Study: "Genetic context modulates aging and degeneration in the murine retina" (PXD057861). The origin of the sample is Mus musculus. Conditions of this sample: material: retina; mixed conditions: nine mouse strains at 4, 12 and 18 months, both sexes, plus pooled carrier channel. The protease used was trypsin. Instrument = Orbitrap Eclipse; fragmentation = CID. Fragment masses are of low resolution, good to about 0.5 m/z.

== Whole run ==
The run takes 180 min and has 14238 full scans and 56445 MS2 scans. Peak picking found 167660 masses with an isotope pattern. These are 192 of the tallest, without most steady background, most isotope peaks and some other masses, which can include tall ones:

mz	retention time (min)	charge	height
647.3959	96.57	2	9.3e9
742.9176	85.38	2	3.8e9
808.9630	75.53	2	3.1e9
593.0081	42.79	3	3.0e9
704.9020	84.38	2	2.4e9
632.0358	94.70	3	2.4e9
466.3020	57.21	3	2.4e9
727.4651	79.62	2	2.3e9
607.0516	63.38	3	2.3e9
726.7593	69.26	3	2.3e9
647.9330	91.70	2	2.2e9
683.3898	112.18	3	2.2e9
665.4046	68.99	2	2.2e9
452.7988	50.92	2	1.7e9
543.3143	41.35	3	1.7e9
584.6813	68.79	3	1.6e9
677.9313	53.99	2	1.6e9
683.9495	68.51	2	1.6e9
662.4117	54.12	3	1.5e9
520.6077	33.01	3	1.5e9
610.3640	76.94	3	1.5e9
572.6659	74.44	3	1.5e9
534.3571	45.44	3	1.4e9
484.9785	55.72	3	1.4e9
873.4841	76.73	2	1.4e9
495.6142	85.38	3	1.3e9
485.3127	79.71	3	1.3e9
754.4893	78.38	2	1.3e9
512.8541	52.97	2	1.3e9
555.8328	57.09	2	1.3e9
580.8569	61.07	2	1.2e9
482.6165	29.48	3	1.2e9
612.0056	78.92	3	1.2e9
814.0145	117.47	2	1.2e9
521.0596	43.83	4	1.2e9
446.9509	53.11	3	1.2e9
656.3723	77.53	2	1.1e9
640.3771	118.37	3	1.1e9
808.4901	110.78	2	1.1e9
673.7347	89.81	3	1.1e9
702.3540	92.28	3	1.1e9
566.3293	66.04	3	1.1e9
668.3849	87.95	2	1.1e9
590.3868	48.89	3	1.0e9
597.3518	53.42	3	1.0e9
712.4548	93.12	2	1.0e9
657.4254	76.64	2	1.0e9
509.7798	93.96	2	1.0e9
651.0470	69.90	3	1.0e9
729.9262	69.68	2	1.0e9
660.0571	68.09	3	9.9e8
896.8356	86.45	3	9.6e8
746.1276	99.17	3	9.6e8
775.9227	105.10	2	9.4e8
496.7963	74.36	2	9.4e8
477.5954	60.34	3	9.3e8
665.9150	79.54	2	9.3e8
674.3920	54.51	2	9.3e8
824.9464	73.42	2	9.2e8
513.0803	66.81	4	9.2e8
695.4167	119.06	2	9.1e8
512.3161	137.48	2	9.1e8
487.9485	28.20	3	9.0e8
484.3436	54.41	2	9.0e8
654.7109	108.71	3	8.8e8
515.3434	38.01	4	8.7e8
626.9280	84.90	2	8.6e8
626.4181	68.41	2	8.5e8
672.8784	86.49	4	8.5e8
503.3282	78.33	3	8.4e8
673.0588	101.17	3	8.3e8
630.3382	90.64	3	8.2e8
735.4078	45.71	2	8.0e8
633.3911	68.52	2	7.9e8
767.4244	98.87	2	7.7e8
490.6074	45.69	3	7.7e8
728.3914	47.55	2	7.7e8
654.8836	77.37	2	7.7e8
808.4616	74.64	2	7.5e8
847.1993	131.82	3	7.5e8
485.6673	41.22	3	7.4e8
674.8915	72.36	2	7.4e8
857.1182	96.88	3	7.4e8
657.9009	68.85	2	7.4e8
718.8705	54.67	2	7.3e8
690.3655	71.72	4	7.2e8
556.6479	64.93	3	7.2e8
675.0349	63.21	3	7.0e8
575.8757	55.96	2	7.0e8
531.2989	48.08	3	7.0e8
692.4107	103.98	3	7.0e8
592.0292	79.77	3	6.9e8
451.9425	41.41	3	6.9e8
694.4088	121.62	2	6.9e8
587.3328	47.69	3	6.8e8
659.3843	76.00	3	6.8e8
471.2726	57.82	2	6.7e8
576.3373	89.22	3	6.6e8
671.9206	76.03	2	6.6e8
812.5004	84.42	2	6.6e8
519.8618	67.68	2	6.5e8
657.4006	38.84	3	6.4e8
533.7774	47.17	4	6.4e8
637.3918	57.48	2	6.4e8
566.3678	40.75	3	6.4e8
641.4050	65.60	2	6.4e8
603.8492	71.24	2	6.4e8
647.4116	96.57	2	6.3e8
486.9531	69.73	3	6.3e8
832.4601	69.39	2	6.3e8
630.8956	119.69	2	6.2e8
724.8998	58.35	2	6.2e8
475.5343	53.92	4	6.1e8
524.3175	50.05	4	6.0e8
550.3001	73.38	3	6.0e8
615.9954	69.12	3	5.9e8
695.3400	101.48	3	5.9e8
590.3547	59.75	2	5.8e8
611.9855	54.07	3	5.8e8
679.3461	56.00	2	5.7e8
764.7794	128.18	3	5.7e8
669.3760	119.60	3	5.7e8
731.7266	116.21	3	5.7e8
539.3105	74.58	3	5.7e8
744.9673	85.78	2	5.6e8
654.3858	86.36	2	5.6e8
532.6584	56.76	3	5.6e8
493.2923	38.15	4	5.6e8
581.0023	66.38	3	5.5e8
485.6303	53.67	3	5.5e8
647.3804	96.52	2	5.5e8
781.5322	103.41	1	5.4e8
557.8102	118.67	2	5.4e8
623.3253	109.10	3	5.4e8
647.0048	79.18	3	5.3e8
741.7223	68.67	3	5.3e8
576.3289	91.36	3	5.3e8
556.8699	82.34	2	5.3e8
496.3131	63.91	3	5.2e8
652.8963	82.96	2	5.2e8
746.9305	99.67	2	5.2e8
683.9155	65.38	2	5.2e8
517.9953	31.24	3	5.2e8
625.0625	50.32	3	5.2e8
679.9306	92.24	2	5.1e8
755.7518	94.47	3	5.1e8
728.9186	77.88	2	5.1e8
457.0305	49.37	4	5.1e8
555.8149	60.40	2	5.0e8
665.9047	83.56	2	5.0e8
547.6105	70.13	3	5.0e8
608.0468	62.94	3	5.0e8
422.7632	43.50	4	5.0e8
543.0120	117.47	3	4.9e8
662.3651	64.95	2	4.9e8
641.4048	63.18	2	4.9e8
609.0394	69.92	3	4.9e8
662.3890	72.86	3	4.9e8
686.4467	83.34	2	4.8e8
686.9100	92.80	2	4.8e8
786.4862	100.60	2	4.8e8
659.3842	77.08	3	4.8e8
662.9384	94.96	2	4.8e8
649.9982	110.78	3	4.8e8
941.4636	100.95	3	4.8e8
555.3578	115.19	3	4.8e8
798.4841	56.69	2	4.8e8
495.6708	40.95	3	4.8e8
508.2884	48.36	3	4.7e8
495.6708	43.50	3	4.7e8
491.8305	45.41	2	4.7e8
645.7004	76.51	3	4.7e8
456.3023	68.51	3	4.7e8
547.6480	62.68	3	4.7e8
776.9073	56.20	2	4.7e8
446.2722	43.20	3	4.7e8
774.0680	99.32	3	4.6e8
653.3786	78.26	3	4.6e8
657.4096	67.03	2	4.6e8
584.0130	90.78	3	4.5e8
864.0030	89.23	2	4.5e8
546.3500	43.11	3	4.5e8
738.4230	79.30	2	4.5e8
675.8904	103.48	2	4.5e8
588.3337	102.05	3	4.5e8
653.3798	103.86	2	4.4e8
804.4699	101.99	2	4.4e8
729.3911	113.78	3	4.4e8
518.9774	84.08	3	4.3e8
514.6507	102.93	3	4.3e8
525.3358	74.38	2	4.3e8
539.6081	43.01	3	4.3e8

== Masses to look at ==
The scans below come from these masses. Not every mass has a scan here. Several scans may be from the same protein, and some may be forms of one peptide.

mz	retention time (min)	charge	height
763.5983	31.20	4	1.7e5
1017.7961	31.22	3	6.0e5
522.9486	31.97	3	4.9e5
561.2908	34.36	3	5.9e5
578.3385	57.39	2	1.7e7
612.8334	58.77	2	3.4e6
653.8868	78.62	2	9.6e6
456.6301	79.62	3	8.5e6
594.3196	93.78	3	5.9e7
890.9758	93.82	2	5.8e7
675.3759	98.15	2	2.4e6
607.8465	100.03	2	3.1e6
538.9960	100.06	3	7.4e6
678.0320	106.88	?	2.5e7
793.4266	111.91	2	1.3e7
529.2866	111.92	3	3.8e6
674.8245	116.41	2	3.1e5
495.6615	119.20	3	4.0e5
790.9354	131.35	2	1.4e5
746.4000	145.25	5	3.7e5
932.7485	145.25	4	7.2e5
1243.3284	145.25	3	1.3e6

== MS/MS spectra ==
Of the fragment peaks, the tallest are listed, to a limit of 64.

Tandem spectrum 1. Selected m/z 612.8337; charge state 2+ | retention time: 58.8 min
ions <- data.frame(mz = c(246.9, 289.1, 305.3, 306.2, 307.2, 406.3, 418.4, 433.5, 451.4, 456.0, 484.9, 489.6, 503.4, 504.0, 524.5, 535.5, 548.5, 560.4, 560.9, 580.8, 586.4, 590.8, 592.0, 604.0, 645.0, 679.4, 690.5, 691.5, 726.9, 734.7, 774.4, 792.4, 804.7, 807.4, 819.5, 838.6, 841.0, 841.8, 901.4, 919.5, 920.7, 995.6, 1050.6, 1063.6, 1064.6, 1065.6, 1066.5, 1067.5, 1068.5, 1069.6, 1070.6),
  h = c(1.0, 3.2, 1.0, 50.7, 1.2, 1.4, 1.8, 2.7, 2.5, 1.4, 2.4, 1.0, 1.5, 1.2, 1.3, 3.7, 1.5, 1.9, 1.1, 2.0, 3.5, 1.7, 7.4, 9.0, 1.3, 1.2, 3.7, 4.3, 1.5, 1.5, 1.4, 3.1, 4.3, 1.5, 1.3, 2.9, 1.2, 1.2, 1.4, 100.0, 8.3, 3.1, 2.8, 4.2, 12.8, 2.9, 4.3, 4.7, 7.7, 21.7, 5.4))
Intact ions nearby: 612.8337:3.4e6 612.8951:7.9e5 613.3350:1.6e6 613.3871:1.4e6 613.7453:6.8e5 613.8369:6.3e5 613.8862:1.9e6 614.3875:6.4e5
Peptide call: [TMTpro]-TEGVIDMR
Probability correct: 99%
Identified fragments: y2 at 306.2, y6 at 690.5, b2 at 535.5, b4 at 691.5, b5 at 804.7, b6 at 919.5, b7 at 1050.6, y2-NH3 at 289.1, p-H2O 2+ at 604.0, b6 isotope at 920.7

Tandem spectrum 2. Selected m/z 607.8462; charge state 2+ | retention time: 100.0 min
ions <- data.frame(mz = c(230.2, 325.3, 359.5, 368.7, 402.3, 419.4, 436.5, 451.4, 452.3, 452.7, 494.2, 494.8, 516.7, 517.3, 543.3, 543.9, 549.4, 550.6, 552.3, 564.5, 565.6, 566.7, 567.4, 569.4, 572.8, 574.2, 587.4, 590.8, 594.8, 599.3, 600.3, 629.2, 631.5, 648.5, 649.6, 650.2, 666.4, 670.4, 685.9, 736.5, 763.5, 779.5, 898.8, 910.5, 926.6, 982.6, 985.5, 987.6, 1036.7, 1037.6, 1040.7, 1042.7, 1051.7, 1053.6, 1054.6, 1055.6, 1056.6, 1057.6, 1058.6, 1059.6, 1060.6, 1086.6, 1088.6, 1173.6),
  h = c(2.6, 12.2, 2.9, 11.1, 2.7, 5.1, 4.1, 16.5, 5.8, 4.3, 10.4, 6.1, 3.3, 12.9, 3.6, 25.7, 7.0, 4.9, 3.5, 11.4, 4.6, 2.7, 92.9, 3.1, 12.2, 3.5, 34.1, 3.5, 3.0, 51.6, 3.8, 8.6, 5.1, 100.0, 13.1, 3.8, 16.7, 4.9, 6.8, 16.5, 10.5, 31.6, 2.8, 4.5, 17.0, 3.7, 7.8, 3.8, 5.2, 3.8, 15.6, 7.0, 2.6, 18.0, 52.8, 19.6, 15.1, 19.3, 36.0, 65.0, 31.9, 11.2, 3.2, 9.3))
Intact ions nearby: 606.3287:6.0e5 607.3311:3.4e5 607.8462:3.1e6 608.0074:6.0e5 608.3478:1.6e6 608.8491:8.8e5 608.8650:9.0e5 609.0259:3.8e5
Peptide call: [TMTpro]-FDVLFNR
Probability correct: 99%
Identified fragments: y5 at 648.5, y6 at 763.5, b2 at 567.4, b3 at 666.4, b4 at 779.5, b5 at 926.6, b6 at 1040.7, y5-NH3 at 631.5, p-H2O 2+ at 599.3, y5 isotope at 649.6

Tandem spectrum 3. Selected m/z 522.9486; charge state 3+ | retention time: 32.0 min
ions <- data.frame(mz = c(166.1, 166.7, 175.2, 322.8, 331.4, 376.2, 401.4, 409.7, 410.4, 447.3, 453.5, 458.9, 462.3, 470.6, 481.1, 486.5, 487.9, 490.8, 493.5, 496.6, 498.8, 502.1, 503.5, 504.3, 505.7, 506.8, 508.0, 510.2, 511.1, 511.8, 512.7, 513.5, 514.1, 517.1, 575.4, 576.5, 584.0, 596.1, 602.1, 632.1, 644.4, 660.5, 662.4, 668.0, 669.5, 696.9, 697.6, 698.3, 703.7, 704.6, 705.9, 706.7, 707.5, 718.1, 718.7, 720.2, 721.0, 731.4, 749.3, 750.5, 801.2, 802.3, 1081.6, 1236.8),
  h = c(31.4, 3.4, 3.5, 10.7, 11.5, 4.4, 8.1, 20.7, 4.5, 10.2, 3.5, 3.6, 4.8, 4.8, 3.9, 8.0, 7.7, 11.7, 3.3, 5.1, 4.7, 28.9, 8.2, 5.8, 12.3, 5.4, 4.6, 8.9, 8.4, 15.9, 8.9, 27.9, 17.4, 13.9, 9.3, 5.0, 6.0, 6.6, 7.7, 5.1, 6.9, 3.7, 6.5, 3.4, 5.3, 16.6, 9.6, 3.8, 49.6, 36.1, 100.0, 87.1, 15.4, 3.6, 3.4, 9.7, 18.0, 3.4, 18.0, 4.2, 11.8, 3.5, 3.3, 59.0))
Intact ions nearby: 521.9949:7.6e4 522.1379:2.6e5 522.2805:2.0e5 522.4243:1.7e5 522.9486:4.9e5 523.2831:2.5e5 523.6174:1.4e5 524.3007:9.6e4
Peptide call: [TMTpro]-AAQSSPAFGDRR
Probability correct: 99%
Identified fragments: y1 at 175.2, y2 2+ at 166.1, y4 at 503.5, y7 2+ at 409.7, y8 2+ at 453.5, b1 at 376.2, b2 at 447.3, b3 at 575.4, b4 at 662.4, b5 at 749.3, b10 at 1236.8, b11 2+ at 696.9, b4-H2O at 644.4, b5-H2O at 731.4, y2 or y9 3+ at 331.4, p-H2O 3+ at 517.1, b5 isotope at 750.5

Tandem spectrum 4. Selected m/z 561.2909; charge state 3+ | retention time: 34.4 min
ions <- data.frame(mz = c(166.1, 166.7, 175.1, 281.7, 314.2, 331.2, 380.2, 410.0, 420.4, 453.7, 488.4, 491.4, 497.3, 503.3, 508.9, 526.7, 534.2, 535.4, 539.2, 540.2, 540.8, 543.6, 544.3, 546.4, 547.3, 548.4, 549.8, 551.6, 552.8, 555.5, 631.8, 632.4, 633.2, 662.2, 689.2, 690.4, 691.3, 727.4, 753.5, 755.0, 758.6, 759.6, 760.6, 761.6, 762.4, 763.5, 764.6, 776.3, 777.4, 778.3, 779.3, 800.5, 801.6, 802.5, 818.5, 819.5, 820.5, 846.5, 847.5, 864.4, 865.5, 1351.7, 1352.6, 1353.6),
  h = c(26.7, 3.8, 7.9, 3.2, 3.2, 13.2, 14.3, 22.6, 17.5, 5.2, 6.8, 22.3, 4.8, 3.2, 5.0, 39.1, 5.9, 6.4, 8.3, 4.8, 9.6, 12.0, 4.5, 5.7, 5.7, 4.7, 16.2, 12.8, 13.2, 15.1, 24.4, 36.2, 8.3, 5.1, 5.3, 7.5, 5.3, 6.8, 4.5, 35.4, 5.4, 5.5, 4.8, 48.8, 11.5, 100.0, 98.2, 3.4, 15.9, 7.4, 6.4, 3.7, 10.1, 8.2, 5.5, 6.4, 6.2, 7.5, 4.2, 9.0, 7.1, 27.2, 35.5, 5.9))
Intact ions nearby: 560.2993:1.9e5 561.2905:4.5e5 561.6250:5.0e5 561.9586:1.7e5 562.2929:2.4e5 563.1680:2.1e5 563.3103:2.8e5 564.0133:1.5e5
Compared with scan 3, this peptide measures about 115.03 Da heavier. Shared peaks include that scan's y1, y2 2+, y4 and y7 2+. Shifted by that mass: that scan's b1 to 491.4 (b2 here), b3 to 690.4 (b4 here), b4 to 777.4 (b5 here), b5 to 864.4 (b6 here), b10 to 1351.7 (b11 here).
Peptide call: [TMTpro]-DAAQSSPAFGDRR
Probability correct: 99%
Identified fragments: y1 at 175.1, y2 at 331.2, y2 2+ at 166.1, y4 at 503.3, y7 at 818.5, y7 2+ at 410.0, y12 2+ at 631.8, b1 at 420.4, b2 at 491.4, b4 at 690.4, b5 at 777.4, b6 at 864.4, b11 at 1351.7, y2-NH3 at 314.2, y7-H2O at 800.5, b3-H2O at 544.3, b6-H2O at 846.5, a3 at 534.2, p-H2O 3+ at 555.5, b5 isotope at 778.3, b6-H2O isotope at 847.5

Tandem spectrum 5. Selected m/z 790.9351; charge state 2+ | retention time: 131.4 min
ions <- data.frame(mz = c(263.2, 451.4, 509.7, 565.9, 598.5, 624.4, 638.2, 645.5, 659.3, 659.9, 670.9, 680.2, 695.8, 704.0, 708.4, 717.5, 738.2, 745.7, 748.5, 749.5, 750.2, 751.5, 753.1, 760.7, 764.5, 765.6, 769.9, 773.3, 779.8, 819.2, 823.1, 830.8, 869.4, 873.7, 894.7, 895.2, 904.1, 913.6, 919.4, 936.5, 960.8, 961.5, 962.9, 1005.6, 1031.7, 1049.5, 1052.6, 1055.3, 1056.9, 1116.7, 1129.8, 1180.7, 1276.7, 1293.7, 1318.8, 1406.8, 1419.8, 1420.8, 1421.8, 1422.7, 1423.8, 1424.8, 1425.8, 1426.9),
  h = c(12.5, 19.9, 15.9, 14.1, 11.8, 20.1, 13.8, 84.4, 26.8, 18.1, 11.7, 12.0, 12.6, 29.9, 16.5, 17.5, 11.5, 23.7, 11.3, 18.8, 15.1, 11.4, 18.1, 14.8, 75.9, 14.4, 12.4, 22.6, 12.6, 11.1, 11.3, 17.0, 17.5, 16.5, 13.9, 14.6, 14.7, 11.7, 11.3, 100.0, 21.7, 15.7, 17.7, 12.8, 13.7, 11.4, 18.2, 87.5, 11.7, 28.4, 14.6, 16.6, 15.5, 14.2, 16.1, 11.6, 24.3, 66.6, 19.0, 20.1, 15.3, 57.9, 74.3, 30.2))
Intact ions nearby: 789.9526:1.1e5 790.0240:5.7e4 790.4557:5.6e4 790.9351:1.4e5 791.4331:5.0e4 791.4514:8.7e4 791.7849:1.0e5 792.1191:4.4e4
Peptide call: [TMTpro]-C[Carbamidomethyl]GWLDLMILR
Probability correct: 99%
Identified fragments: y5 at 645.5, y6 at 760.7, y7 at 873.7, y9 at 1116.7, b3 at 708.4, b5 at 936.5, b6 at 1049.5, b7 at 1180.7, b8 at 1293.7, b9 at 1406.8, b6-H2O at 1031.7, a3 at 680.2

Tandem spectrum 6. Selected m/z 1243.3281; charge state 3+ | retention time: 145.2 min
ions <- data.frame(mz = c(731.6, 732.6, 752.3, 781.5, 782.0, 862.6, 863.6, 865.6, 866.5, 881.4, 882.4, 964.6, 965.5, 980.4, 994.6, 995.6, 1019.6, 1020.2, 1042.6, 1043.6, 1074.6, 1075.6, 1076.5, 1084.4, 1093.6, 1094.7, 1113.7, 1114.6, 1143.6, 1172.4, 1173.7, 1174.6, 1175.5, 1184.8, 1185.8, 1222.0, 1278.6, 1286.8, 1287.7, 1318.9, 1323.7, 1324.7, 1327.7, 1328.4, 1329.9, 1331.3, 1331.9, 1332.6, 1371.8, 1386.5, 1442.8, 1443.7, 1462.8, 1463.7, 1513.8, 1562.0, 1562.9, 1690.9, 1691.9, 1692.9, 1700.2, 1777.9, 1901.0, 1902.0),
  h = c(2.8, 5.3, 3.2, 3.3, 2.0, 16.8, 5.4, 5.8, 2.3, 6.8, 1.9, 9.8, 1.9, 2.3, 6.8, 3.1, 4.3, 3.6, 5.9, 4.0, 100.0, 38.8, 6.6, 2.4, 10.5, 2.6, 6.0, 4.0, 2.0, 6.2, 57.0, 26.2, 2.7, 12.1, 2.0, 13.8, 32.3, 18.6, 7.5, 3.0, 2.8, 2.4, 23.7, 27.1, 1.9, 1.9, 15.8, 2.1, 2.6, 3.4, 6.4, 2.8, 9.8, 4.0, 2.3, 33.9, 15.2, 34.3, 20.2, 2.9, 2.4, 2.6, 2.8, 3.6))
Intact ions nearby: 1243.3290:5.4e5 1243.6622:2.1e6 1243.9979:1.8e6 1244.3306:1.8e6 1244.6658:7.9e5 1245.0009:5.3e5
Peptide call: [TMTpro]-ALQDPNVAAFMVEPIQGEAGVIVPDPGYLTGVR
Probability correct: 99%
Identified fragments: y8 at 862.6, y10 at 1074.6, y11 at 1173.7, y12 at 1286.8, y14 at 1442.8, y15 at 1513.8, y20 2+ at 1019.6, y21 2+ at 1084.4, b4 at 732.6, b7 at 1042.6, b8 at 1113.7, b9 at 1184.8, b10 at 1331.9, b11 at 1462.8, b12 at 1562.0, b13 at 1690.9, b15 at 1901.0, b20 2+ at 1172.4, b21 2+ at 1222.0, b22 2+ at 1278.6, b23 2+ at 1327.7, b23-H2O 2+ at 1318.9, y8 isotope at 863.6, y10 isotope at 1075.6, b8 isotope at 1114.6, y11 isotope at 1174.6, b9 isotope at 1185.8, y12 isotope at 1287.7, y14 isotope at 1443.7, b11 isotope at 1463.7, b12 isotope at 1562.9, b13 isotope at 1691.9, b15 isotope at 1902.0

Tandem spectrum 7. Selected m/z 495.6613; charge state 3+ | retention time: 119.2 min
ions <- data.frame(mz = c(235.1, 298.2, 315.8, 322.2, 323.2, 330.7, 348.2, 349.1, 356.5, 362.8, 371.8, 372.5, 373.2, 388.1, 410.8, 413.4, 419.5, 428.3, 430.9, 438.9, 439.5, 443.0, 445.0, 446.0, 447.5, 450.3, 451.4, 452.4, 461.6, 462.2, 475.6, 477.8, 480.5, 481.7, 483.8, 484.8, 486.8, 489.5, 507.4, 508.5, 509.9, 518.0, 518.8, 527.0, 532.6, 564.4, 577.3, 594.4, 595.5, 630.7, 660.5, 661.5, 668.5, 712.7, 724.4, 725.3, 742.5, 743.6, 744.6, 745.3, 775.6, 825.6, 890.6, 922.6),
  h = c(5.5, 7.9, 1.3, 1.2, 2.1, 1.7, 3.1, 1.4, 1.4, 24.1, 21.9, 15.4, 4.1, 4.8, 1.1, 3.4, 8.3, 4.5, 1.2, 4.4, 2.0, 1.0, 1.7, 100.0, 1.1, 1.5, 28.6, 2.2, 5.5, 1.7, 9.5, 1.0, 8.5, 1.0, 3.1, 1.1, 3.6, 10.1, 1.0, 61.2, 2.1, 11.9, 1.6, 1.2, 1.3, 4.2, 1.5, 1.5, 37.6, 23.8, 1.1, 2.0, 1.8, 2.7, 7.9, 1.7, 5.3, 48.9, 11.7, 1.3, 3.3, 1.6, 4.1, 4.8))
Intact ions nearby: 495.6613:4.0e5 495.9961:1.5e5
Peptide call: [TMTpro]-LVLLFSGK[TMTpro]
Probability correct: 99%
Identified fragments: y1 at 451.4, y2 at 508.5, y3 at 595.5, y4 at 742.5, y4 2+ at 371.8, y5 2+ at 428.3, b3 at 630.7, b4 at 743.6, b5 at 890.6, b5 2+ at 446.0, b7 2+ at 518.0, y4-H2O 2+ at 362.8, y5-H2O 2+ at 419.5, b6-H2O 2+ at 480.5, a2 or b6 2+ at 489.5, y1 isotope at 452.4, b4 isotope at 744.6

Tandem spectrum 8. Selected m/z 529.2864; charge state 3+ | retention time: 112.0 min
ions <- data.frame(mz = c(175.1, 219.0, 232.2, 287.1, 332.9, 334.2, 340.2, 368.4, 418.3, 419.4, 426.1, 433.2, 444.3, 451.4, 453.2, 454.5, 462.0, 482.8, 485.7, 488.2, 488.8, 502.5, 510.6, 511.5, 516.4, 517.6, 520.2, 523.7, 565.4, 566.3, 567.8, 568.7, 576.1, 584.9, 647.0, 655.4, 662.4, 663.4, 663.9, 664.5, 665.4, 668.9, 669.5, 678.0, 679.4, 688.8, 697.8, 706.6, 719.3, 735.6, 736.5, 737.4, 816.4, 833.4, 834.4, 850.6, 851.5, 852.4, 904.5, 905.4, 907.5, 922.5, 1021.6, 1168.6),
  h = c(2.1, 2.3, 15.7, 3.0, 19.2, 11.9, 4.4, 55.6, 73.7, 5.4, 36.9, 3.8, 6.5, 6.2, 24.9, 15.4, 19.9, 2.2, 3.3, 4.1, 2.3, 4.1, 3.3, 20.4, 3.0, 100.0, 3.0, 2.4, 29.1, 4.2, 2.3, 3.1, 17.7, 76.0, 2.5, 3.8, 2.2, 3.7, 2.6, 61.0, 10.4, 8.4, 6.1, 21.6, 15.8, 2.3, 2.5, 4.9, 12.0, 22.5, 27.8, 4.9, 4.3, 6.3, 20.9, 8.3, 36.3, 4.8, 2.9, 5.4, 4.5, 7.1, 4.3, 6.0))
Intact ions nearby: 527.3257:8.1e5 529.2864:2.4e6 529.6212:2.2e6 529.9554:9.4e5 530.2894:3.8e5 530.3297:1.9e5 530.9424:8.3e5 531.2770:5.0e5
Peptide call: [TMTpro]-IVFADGNFWGR
Probability correct: 99%
Identified fragments: y1 at 175.1, y2 at 232.2, y3 at 418.3, y4 at 565.4, y5 at 679.4, y5 2+ at 340.2, y6 at 736.5, y7 at 851.5, y8 at 922.5, y8 2+ at 462.0, b2 at 517.6, b3 at 664.5, b3 2+ at 332.9, b4 at 735.6, b5 at 850.6, b6 at 907.5, b6 2+ at 454.5, b7 at 1021.6, b7 2+ at 511.5, b9 2+ at 678.0, b10 2+ at 706.6, y5-NH3 at 662.4, y6-NH3 at 719.3, y7-H2O at 833.4, y7-NH3 at 834.4, y8-H2O at 904.5, b9-H2O 2+ at 668.9, b4 2+ or y6 2+ at 368.4, b5 2+ or y7 2+ at 426.1, b8-H2O 2+ or y10-H2O 2+ at 576.1, y10 2+ or b8 2+ at 584.9, y3 isotope at 419.4, y4 isotope at 566.3, b3 isotope at 665.4, y6 isotope at 737.4, y7 isotope at 852.4

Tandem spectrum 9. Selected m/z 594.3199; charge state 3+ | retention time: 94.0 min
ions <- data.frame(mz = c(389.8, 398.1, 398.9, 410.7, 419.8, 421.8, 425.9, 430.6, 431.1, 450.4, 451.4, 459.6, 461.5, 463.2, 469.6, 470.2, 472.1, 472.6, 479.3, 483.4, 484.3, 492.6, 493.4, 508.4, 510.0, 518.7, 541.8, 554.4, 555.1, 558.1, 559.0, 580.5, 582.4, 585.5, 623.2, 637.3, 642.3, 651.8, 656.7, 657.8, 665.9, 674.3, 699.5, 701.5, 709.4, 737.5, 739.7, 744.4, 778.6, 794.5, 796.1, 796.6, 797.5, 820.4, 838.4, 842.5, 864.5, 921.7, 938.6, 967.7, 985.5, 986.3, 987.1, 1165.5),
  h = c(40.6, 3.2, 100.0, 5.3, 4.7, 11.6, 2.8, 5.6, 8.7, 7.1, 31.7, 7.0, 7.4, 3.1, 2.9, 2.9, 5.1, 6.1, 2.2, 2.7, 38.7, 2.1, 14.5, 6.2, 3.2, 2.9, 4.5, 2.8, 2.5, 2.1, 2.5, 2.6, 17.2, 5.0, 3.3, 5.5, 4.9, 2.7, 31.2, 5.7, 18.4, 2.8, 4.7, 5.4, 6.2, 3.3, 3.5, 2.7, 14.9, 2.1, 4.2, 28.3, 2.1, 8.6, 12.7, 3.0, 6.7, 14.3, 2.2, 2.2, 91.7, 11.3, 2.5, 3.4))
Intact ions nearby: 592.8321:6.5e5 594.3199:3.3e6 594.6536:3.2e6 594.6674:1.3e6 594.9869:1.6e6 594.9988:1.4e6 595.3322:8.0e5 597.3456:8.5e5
Peptide call: [TMTpro]-GEMDTFPTFK[TMTpro]
Probability correct: 99%
Identified fragments: y1 at 451.4, y3 at 699.5, y4 at 796.6, y4 2+ at 398.9, y5 2+ at 472.6, b4 at 737.5, b5 at 838.4, b6 at 985.5, b6 2+ at 493.4, b9 2+ at 665.9, y4-H2O at 778.6, b5-H2O at 820.4, b6-H2O 2+ at 484.3, b9-H2O 2+ at 656.7, y4 isotope at 797.5, b6 isotope at 986.3

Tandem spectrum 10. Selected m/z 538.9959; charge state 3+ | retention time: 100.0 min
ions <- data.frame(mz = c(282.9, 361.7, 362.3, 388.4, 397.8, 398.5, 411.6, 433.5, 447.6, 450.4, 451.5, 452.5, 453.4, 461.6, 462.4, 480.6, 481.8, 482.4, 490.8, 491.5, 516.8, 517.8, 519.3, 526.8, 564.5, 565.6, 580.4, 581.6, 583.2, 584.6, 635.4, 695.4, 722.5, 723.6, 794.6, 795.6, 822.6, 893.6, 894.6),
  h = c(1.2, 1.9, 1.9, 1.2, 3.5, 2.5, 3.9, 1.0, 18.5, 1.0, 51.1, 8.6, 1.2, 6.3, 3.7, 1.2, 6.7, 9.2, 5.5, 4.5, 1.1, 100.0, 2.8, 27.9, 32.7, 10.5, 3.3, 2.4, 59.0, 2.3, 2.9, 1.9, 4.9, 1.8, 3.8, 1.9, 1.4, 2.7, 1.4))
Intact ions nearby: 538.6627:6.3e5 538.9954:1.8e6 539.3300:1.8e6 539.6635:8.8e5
Peptide call: [TMTpro]-FNEVVSALK[TMTpro]
Probability correct: 99%
Identified fragments: y1 at 451.5, y2 at 564.5, y3 at 635.4, y4 at 722.5, y5 2+ at 411.6, b4 at 794.6, b4 2+ at 397.8, b5 at 893.6, b5 2+ at 447.6, b6 2+ at 490.8, b7 2+ at 526.8, b8 2+ at 583.2, b6-H2O 2+ at 481.8, b7-H2O 2+ at 517.8, y2 isotope at 565.6, y4 isotope at 723.6, b4 isotope at 795.6, b5 isotope at 894.6

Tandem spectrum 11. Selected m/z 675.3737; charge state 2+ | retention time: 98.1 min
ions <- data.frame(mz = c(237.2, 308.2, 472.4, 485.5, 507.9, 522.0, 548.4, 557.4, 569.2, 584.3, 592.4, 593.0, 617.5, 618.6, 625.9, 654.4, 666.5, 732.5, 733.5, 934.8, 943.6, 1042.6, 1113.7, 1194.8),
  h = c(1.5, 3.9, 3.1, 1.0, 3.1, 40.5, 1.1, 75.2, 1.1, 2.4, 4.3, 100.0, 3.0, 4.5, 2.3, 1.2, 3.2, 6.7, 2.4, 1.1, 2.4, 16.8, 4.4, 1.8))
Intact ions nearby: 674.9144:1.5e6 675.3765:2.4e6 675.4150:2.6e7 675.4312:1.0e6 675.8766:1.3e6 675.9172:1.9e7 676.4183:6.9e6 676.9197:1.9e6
Compared with scan 6, the neutral mass is about 2378.23 Da lighter. Shared peaks include scan 6's b4, b7 and b8.
Peptide call: [TMTpro]-ALQDPNVAAF
Probability correct: 90%
Identified fragments: y2 at 237.2, y3 at 308.2, b3 at 617.5, b4 at 732.5, b6 at 943.6, b7 at 1042.6, b8 at 1113.7, b2-NH3 at 472.4, p-H2O 2+ at 666.5

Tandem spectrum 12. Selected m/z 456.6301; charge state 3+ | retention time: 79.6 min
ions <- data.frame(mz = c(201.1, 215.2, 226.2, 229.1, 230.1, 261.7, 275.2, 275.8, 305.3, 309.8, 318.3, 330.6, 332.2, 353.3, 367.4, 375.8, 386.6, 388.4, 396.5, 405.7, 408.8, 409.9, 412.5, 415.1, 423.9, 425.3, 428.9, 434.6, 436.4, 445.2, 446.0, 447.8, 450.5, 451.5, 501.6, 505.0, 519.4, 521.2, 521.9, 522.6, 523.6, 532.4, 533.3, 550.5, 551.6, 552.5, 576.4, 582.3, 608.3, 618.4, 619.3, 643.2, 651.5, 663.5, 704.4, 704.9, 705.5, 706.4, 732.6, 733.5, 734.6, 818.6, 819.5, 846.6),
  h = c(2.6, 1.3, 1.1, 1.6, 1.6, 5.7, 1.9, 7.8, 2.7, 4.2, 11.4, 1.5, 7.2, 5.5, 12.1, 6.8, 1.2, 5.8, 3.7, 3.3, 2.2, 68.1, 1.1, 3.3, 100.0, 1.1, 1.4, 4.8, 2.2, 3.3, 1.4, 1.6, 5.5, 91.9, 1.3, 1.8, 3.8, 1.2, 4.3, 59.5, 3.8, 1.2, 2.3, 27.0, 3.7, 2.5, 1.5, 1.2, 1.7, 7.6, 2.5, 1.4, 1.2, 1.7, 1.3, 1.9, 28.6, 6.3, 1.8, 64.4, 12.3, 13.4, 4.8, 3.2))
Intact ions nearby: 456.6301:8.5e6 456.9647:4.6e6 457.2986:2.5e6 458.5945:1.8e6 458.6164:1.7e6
Peptide call: [TMTpro]-TIEGLVK[TMTpro]
Probability correct: 40%
Other contenders: [TMTpro]-SLAEIVK[TMTpro], 20%
The evidence is split between these peptides.
Identified fragments for the first candidate: y1 at 451.5, y2 at 550.5, y2 2+ at 275.8, b2 at 519.4, b4 at 705.5, b4 2+ at 353.3, b5 at 818.6, b5 2+ at 409.9, y2 isotope at 551.6, b4 isotope at 706.4, b5 isotope at 819.5

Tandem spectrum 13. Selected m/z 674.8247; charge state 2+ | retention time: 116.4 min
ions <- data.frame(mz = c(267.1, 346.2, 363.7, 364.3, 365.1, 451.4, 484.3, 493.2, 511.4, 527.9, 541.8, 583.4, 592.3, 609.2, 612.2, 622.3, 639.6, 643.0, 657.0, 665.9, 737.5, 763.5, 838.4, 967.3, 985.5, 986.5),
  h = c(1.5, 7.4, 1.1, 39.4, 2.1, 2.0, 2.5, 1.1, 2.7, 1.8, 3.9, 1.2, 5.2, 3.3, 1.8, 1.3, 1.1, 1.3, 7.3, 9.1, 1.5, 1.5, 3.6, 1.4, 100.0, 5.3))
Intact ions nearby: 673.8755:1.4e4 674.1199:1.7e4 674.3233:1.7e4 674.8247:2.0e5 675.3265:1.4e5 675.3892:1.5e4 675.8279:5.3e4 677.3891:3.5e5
Against scan 9, this peptide measures about 432.30 Da lighter. The peaks in common include scan 9's b4, b5 and b6. Shifted by that mass: that scan's y4 to 364.3 (y3 here).
Peptide call: [TMTpro]-GEMDTFPTF
Probability correct: 99%
Identified fragments: y3 at 364.3, y4 at 511.4, b4 at 737.5, b5 at 838.4, b6 at 985.5, y3-H2O at 346.2, p-H2O 2+ at 665.9, y3 isotope at 365.1, b6 isotope at 986.5

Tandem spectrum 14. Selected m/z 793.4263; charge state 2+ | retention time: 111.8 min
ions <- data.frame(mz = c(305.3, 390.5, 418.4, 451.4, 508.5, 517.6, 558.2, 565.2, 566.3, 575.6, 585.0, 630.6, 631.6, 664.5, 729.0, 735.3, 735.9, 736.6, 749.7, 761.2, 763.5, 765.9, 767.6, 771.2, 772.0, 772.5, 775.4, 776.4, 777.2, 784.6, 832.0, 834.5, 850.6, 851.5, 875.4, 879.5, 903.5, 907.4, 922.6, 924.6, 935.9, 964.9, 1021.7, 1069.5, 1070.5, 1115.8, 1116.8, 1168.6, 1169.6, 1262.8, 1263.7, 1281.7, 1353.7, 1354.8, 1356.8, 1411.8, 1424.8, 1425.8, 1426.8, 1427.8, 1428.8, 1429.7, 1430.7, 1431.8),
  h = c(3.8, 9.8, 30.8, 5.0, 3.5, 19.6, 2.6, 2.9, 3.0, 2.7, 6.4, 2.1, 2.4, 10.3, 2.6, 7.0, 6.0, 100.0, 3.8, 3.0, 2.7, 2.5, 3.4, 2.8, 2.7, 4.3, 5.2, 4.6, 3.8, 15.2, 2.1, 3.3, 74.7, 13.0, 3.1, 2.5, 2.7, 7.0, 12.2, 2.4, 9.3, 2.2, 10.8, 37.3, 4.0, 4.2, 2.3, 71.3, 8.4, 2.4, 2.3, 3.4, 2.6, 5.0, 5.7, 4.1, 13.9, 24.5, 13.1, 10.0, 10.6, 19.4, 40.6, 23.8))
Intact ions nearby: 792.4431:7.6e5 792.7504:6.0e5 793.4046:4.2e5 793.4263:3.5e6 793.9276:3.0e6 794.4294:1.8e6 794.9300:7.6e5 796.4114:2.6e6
The same neutral mass as scan 8, at another charge and at about the same time. Shared peaks include that scan's b2, b3, b5, b7, y6 and y8.
Peptide call: [TMTpro]-IVFADGNFWGR
Probability correct: 99%
Identified fragments: y6 at 736.6, y8 at 922.6, y9 at 1069.5, y10 at 1168.6, b2 at 517.6, b3 at 664.5, b5 at 850.6, b7 at 1021.7, b9 at 1354.8, b10 at 1411.8, y7-NH3 at 834.5, a1 at 390.5, b1 or y3 at 418.4, p-H2O 2+ at 784.6, y9 isotope at 1070.5, y10 isotope at 1169.6

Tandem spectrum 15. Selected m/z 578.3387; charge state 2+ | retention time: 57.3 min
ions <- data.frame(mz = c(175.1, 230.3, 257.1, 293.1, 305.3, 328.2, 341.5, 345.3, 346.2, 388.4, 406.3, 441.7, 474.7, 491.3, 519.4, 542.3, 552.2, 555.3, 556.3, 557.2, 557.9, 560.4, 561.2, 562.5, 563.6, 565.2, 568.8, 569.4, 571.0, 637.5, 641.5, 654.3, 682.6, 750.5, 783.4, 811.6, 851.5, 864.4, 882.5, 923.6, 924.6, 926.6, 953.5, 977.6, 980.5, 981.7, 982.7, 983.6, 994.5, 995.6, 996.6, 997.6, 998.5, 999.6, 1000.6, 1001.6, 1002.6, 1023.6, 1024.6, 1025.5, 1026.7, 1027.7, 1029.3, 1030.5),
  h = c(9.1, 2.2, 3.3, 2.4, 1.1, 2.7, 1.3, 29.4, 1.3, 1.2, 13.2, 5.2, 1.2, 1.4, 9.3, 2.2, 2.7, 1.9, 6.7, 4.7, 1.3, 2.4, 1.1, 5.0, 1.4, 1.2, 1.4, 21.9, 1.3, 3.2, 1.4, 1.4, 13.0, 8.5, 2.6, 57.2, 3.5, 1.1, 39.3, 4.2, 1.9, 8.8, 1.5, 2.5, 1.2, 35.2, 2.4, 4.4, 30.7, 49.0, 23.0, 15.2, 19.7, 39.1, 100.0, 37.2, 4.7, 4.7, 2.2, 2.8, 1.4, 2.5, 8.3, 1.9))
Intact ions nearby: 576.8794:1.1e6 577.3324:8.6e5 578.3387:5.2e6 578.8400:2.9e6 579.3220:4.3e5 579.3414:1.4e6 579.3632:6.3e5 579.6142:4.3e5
Peptide call: [TMTpro]-TLYEAVR
Probability correct: 99%
Identified fragments: y1 at 175.1, y3 at 345.3, y5 at 637.5, y6 at 750.5, b1 at 406.3, b2 at 519.4, b3 at 682.6, b4 at 811.6, b5 at 882.5, b6 at 981.7, y3-NH3 at 328.2, p-H2O 2+ at 569.4, b6 isotope at 982.7

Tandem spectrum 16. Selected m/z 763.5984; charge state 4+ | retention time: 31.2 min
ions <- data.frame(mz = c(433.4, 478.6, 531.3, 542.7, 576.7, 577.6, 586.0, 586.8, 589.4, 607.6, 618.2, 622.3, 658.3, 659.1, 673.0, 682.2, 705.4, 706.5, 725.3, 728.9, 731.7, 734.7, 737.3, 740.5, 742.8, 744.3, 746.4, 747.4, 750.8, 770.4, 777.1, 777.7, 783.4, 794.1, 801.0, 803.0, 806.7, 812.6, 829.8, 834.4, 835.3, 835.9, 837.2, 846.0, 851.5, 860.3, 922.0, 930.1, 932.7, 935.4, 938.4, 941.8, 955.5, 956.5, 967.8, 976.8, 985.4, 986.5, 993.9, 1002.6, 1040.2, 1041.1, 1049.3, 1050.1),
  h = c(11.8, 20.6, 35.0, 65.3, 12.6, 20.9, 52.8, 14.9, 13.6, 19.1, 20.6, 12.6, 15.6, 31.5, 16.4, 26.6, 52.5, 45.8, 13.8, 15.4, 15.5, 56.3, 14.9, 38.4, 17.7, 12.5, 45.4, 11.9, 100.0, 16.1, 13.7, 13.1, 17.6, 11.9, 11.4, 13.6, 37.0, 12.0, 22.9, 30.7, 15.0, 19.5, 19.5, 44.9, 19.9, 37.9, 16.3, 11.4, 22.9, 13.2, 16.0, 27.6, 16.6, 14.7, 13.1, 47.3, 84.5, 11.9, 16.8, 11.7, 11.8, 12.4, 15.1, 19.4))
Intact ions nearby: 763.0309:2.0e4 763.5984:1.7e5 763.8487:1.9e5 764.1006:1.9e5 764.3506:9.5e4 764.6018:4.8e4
Peptide call: [TMTpro]-QSSYGQQSYNNQGQQNTESSGGQGGR
Probability correct: 99%
Identified fragments: y6 at 531.3, y7 at 618.2, y8 at 705.4, y9 at 834.4, y10 at 935.4, y16 2+ at 803.0, y17 2+ at 860.3, y19 2+ at 985.4, b1 at 433.4, b4 at 770.4, b6 at 955.5, b3-H2O or y12 2+ at 589.4, b6-NH3 or b14 2+ at 938.4, y20 2+ or y11 at 1049.3, y9 isotope at 835.3

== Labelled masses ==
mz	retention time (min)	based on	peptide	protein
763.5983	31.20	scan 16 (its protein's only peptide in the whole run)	[TMTpro]-QSSYGQQSYNNQGQQNTESSGGQGGR	Taf15 (rests on one peptide)
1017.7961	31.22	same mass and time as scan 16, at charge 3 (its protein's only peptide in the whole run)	[TMTpro]-QSSYGQQSYNNQGQQNTESSGGQGGR	Taf15 (rests on one peptide)
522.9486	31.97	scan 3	[TMTpro]-AAQSSPAFGDRR	Alad
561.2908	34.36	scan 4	[TMTpro]-DAAQSSPAFGDRR	Alad
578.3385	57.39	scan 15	[TMTpro]-TLYEAVR	Rpl10a
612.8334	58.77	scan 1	[TMTpro]-TEGVIDMR	Kcnb1
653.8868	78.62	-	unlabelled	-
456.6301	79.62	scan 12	[TMTpro]-TIEGLVK[TMTpro] (only a guess)	-
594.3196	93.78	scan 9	[TMTpro]-GEMDTFPTFK[TMTpro]	Atp5pf
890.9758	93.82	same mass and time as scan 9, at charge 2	[TMTpro]-GEMDTFPTFK[TMTpro]	Atp5pf
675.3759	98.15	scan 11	[TMTpro]-ALQDPNVAAF	Oat
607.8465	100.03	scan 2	[TMTpro]-FDVLFNR	Cwf19l1
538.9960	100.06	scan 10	[TMTpro]-FNEVVSALK[TMTpro]	Myo6
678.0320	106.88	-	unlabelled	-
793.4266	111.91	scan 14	[TMTpro]-IVFADGNFWGR	Oat
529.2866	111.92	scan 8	[TMTpro]-IVFADGNFWGR	Oat
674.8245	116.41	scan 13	[TMTpro]-GEMDTFPTF	Atp5pf
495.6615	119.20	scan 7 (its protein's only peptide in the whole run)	[TMTpro]-LVLLFSGK[TMTpro]	Pmvk (rests on one peptide)
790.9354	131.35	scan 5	[TMTpro]-C[Carbamidomethyl]GWLDLMILR	Adss1
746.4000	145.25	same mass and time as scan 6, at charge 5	[TMTpro]-ALQDPNVAAFMVEPIQGEAGVIVPDPGYLTGVR	Oat
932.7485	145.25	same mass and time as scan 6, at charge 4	[TMTpro]-ALQDPNVAAFMVEPIQGEAGVIVPDPGYLTGVR	Oat
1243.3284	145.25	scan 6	[TMTpro]-ALQDPNVAAFMVEPIQGEAGVIVPDPGYLTGVR	Oat

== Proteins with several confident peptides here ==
- Scans 3 and 4: 2 peptides of Delta-aminolevulinic acid dehydratase (Alad, P10518). These scans cover residues 210-222 of its 330 residues.
- Scans 6, 8, 11 and 14: 3 peptides of Ornithine aminotransferase, mitochondrial (Oat, P29758). These scans cover residues 170-180 and 218-250 of its 439 residues.
- Scans 9 and 13: 2 peptides of ATP synthase peripheral stalk subunit F6, mitochondrial (Atp5pf, P97450). These scans cover residues 85-94 of its 108 residues.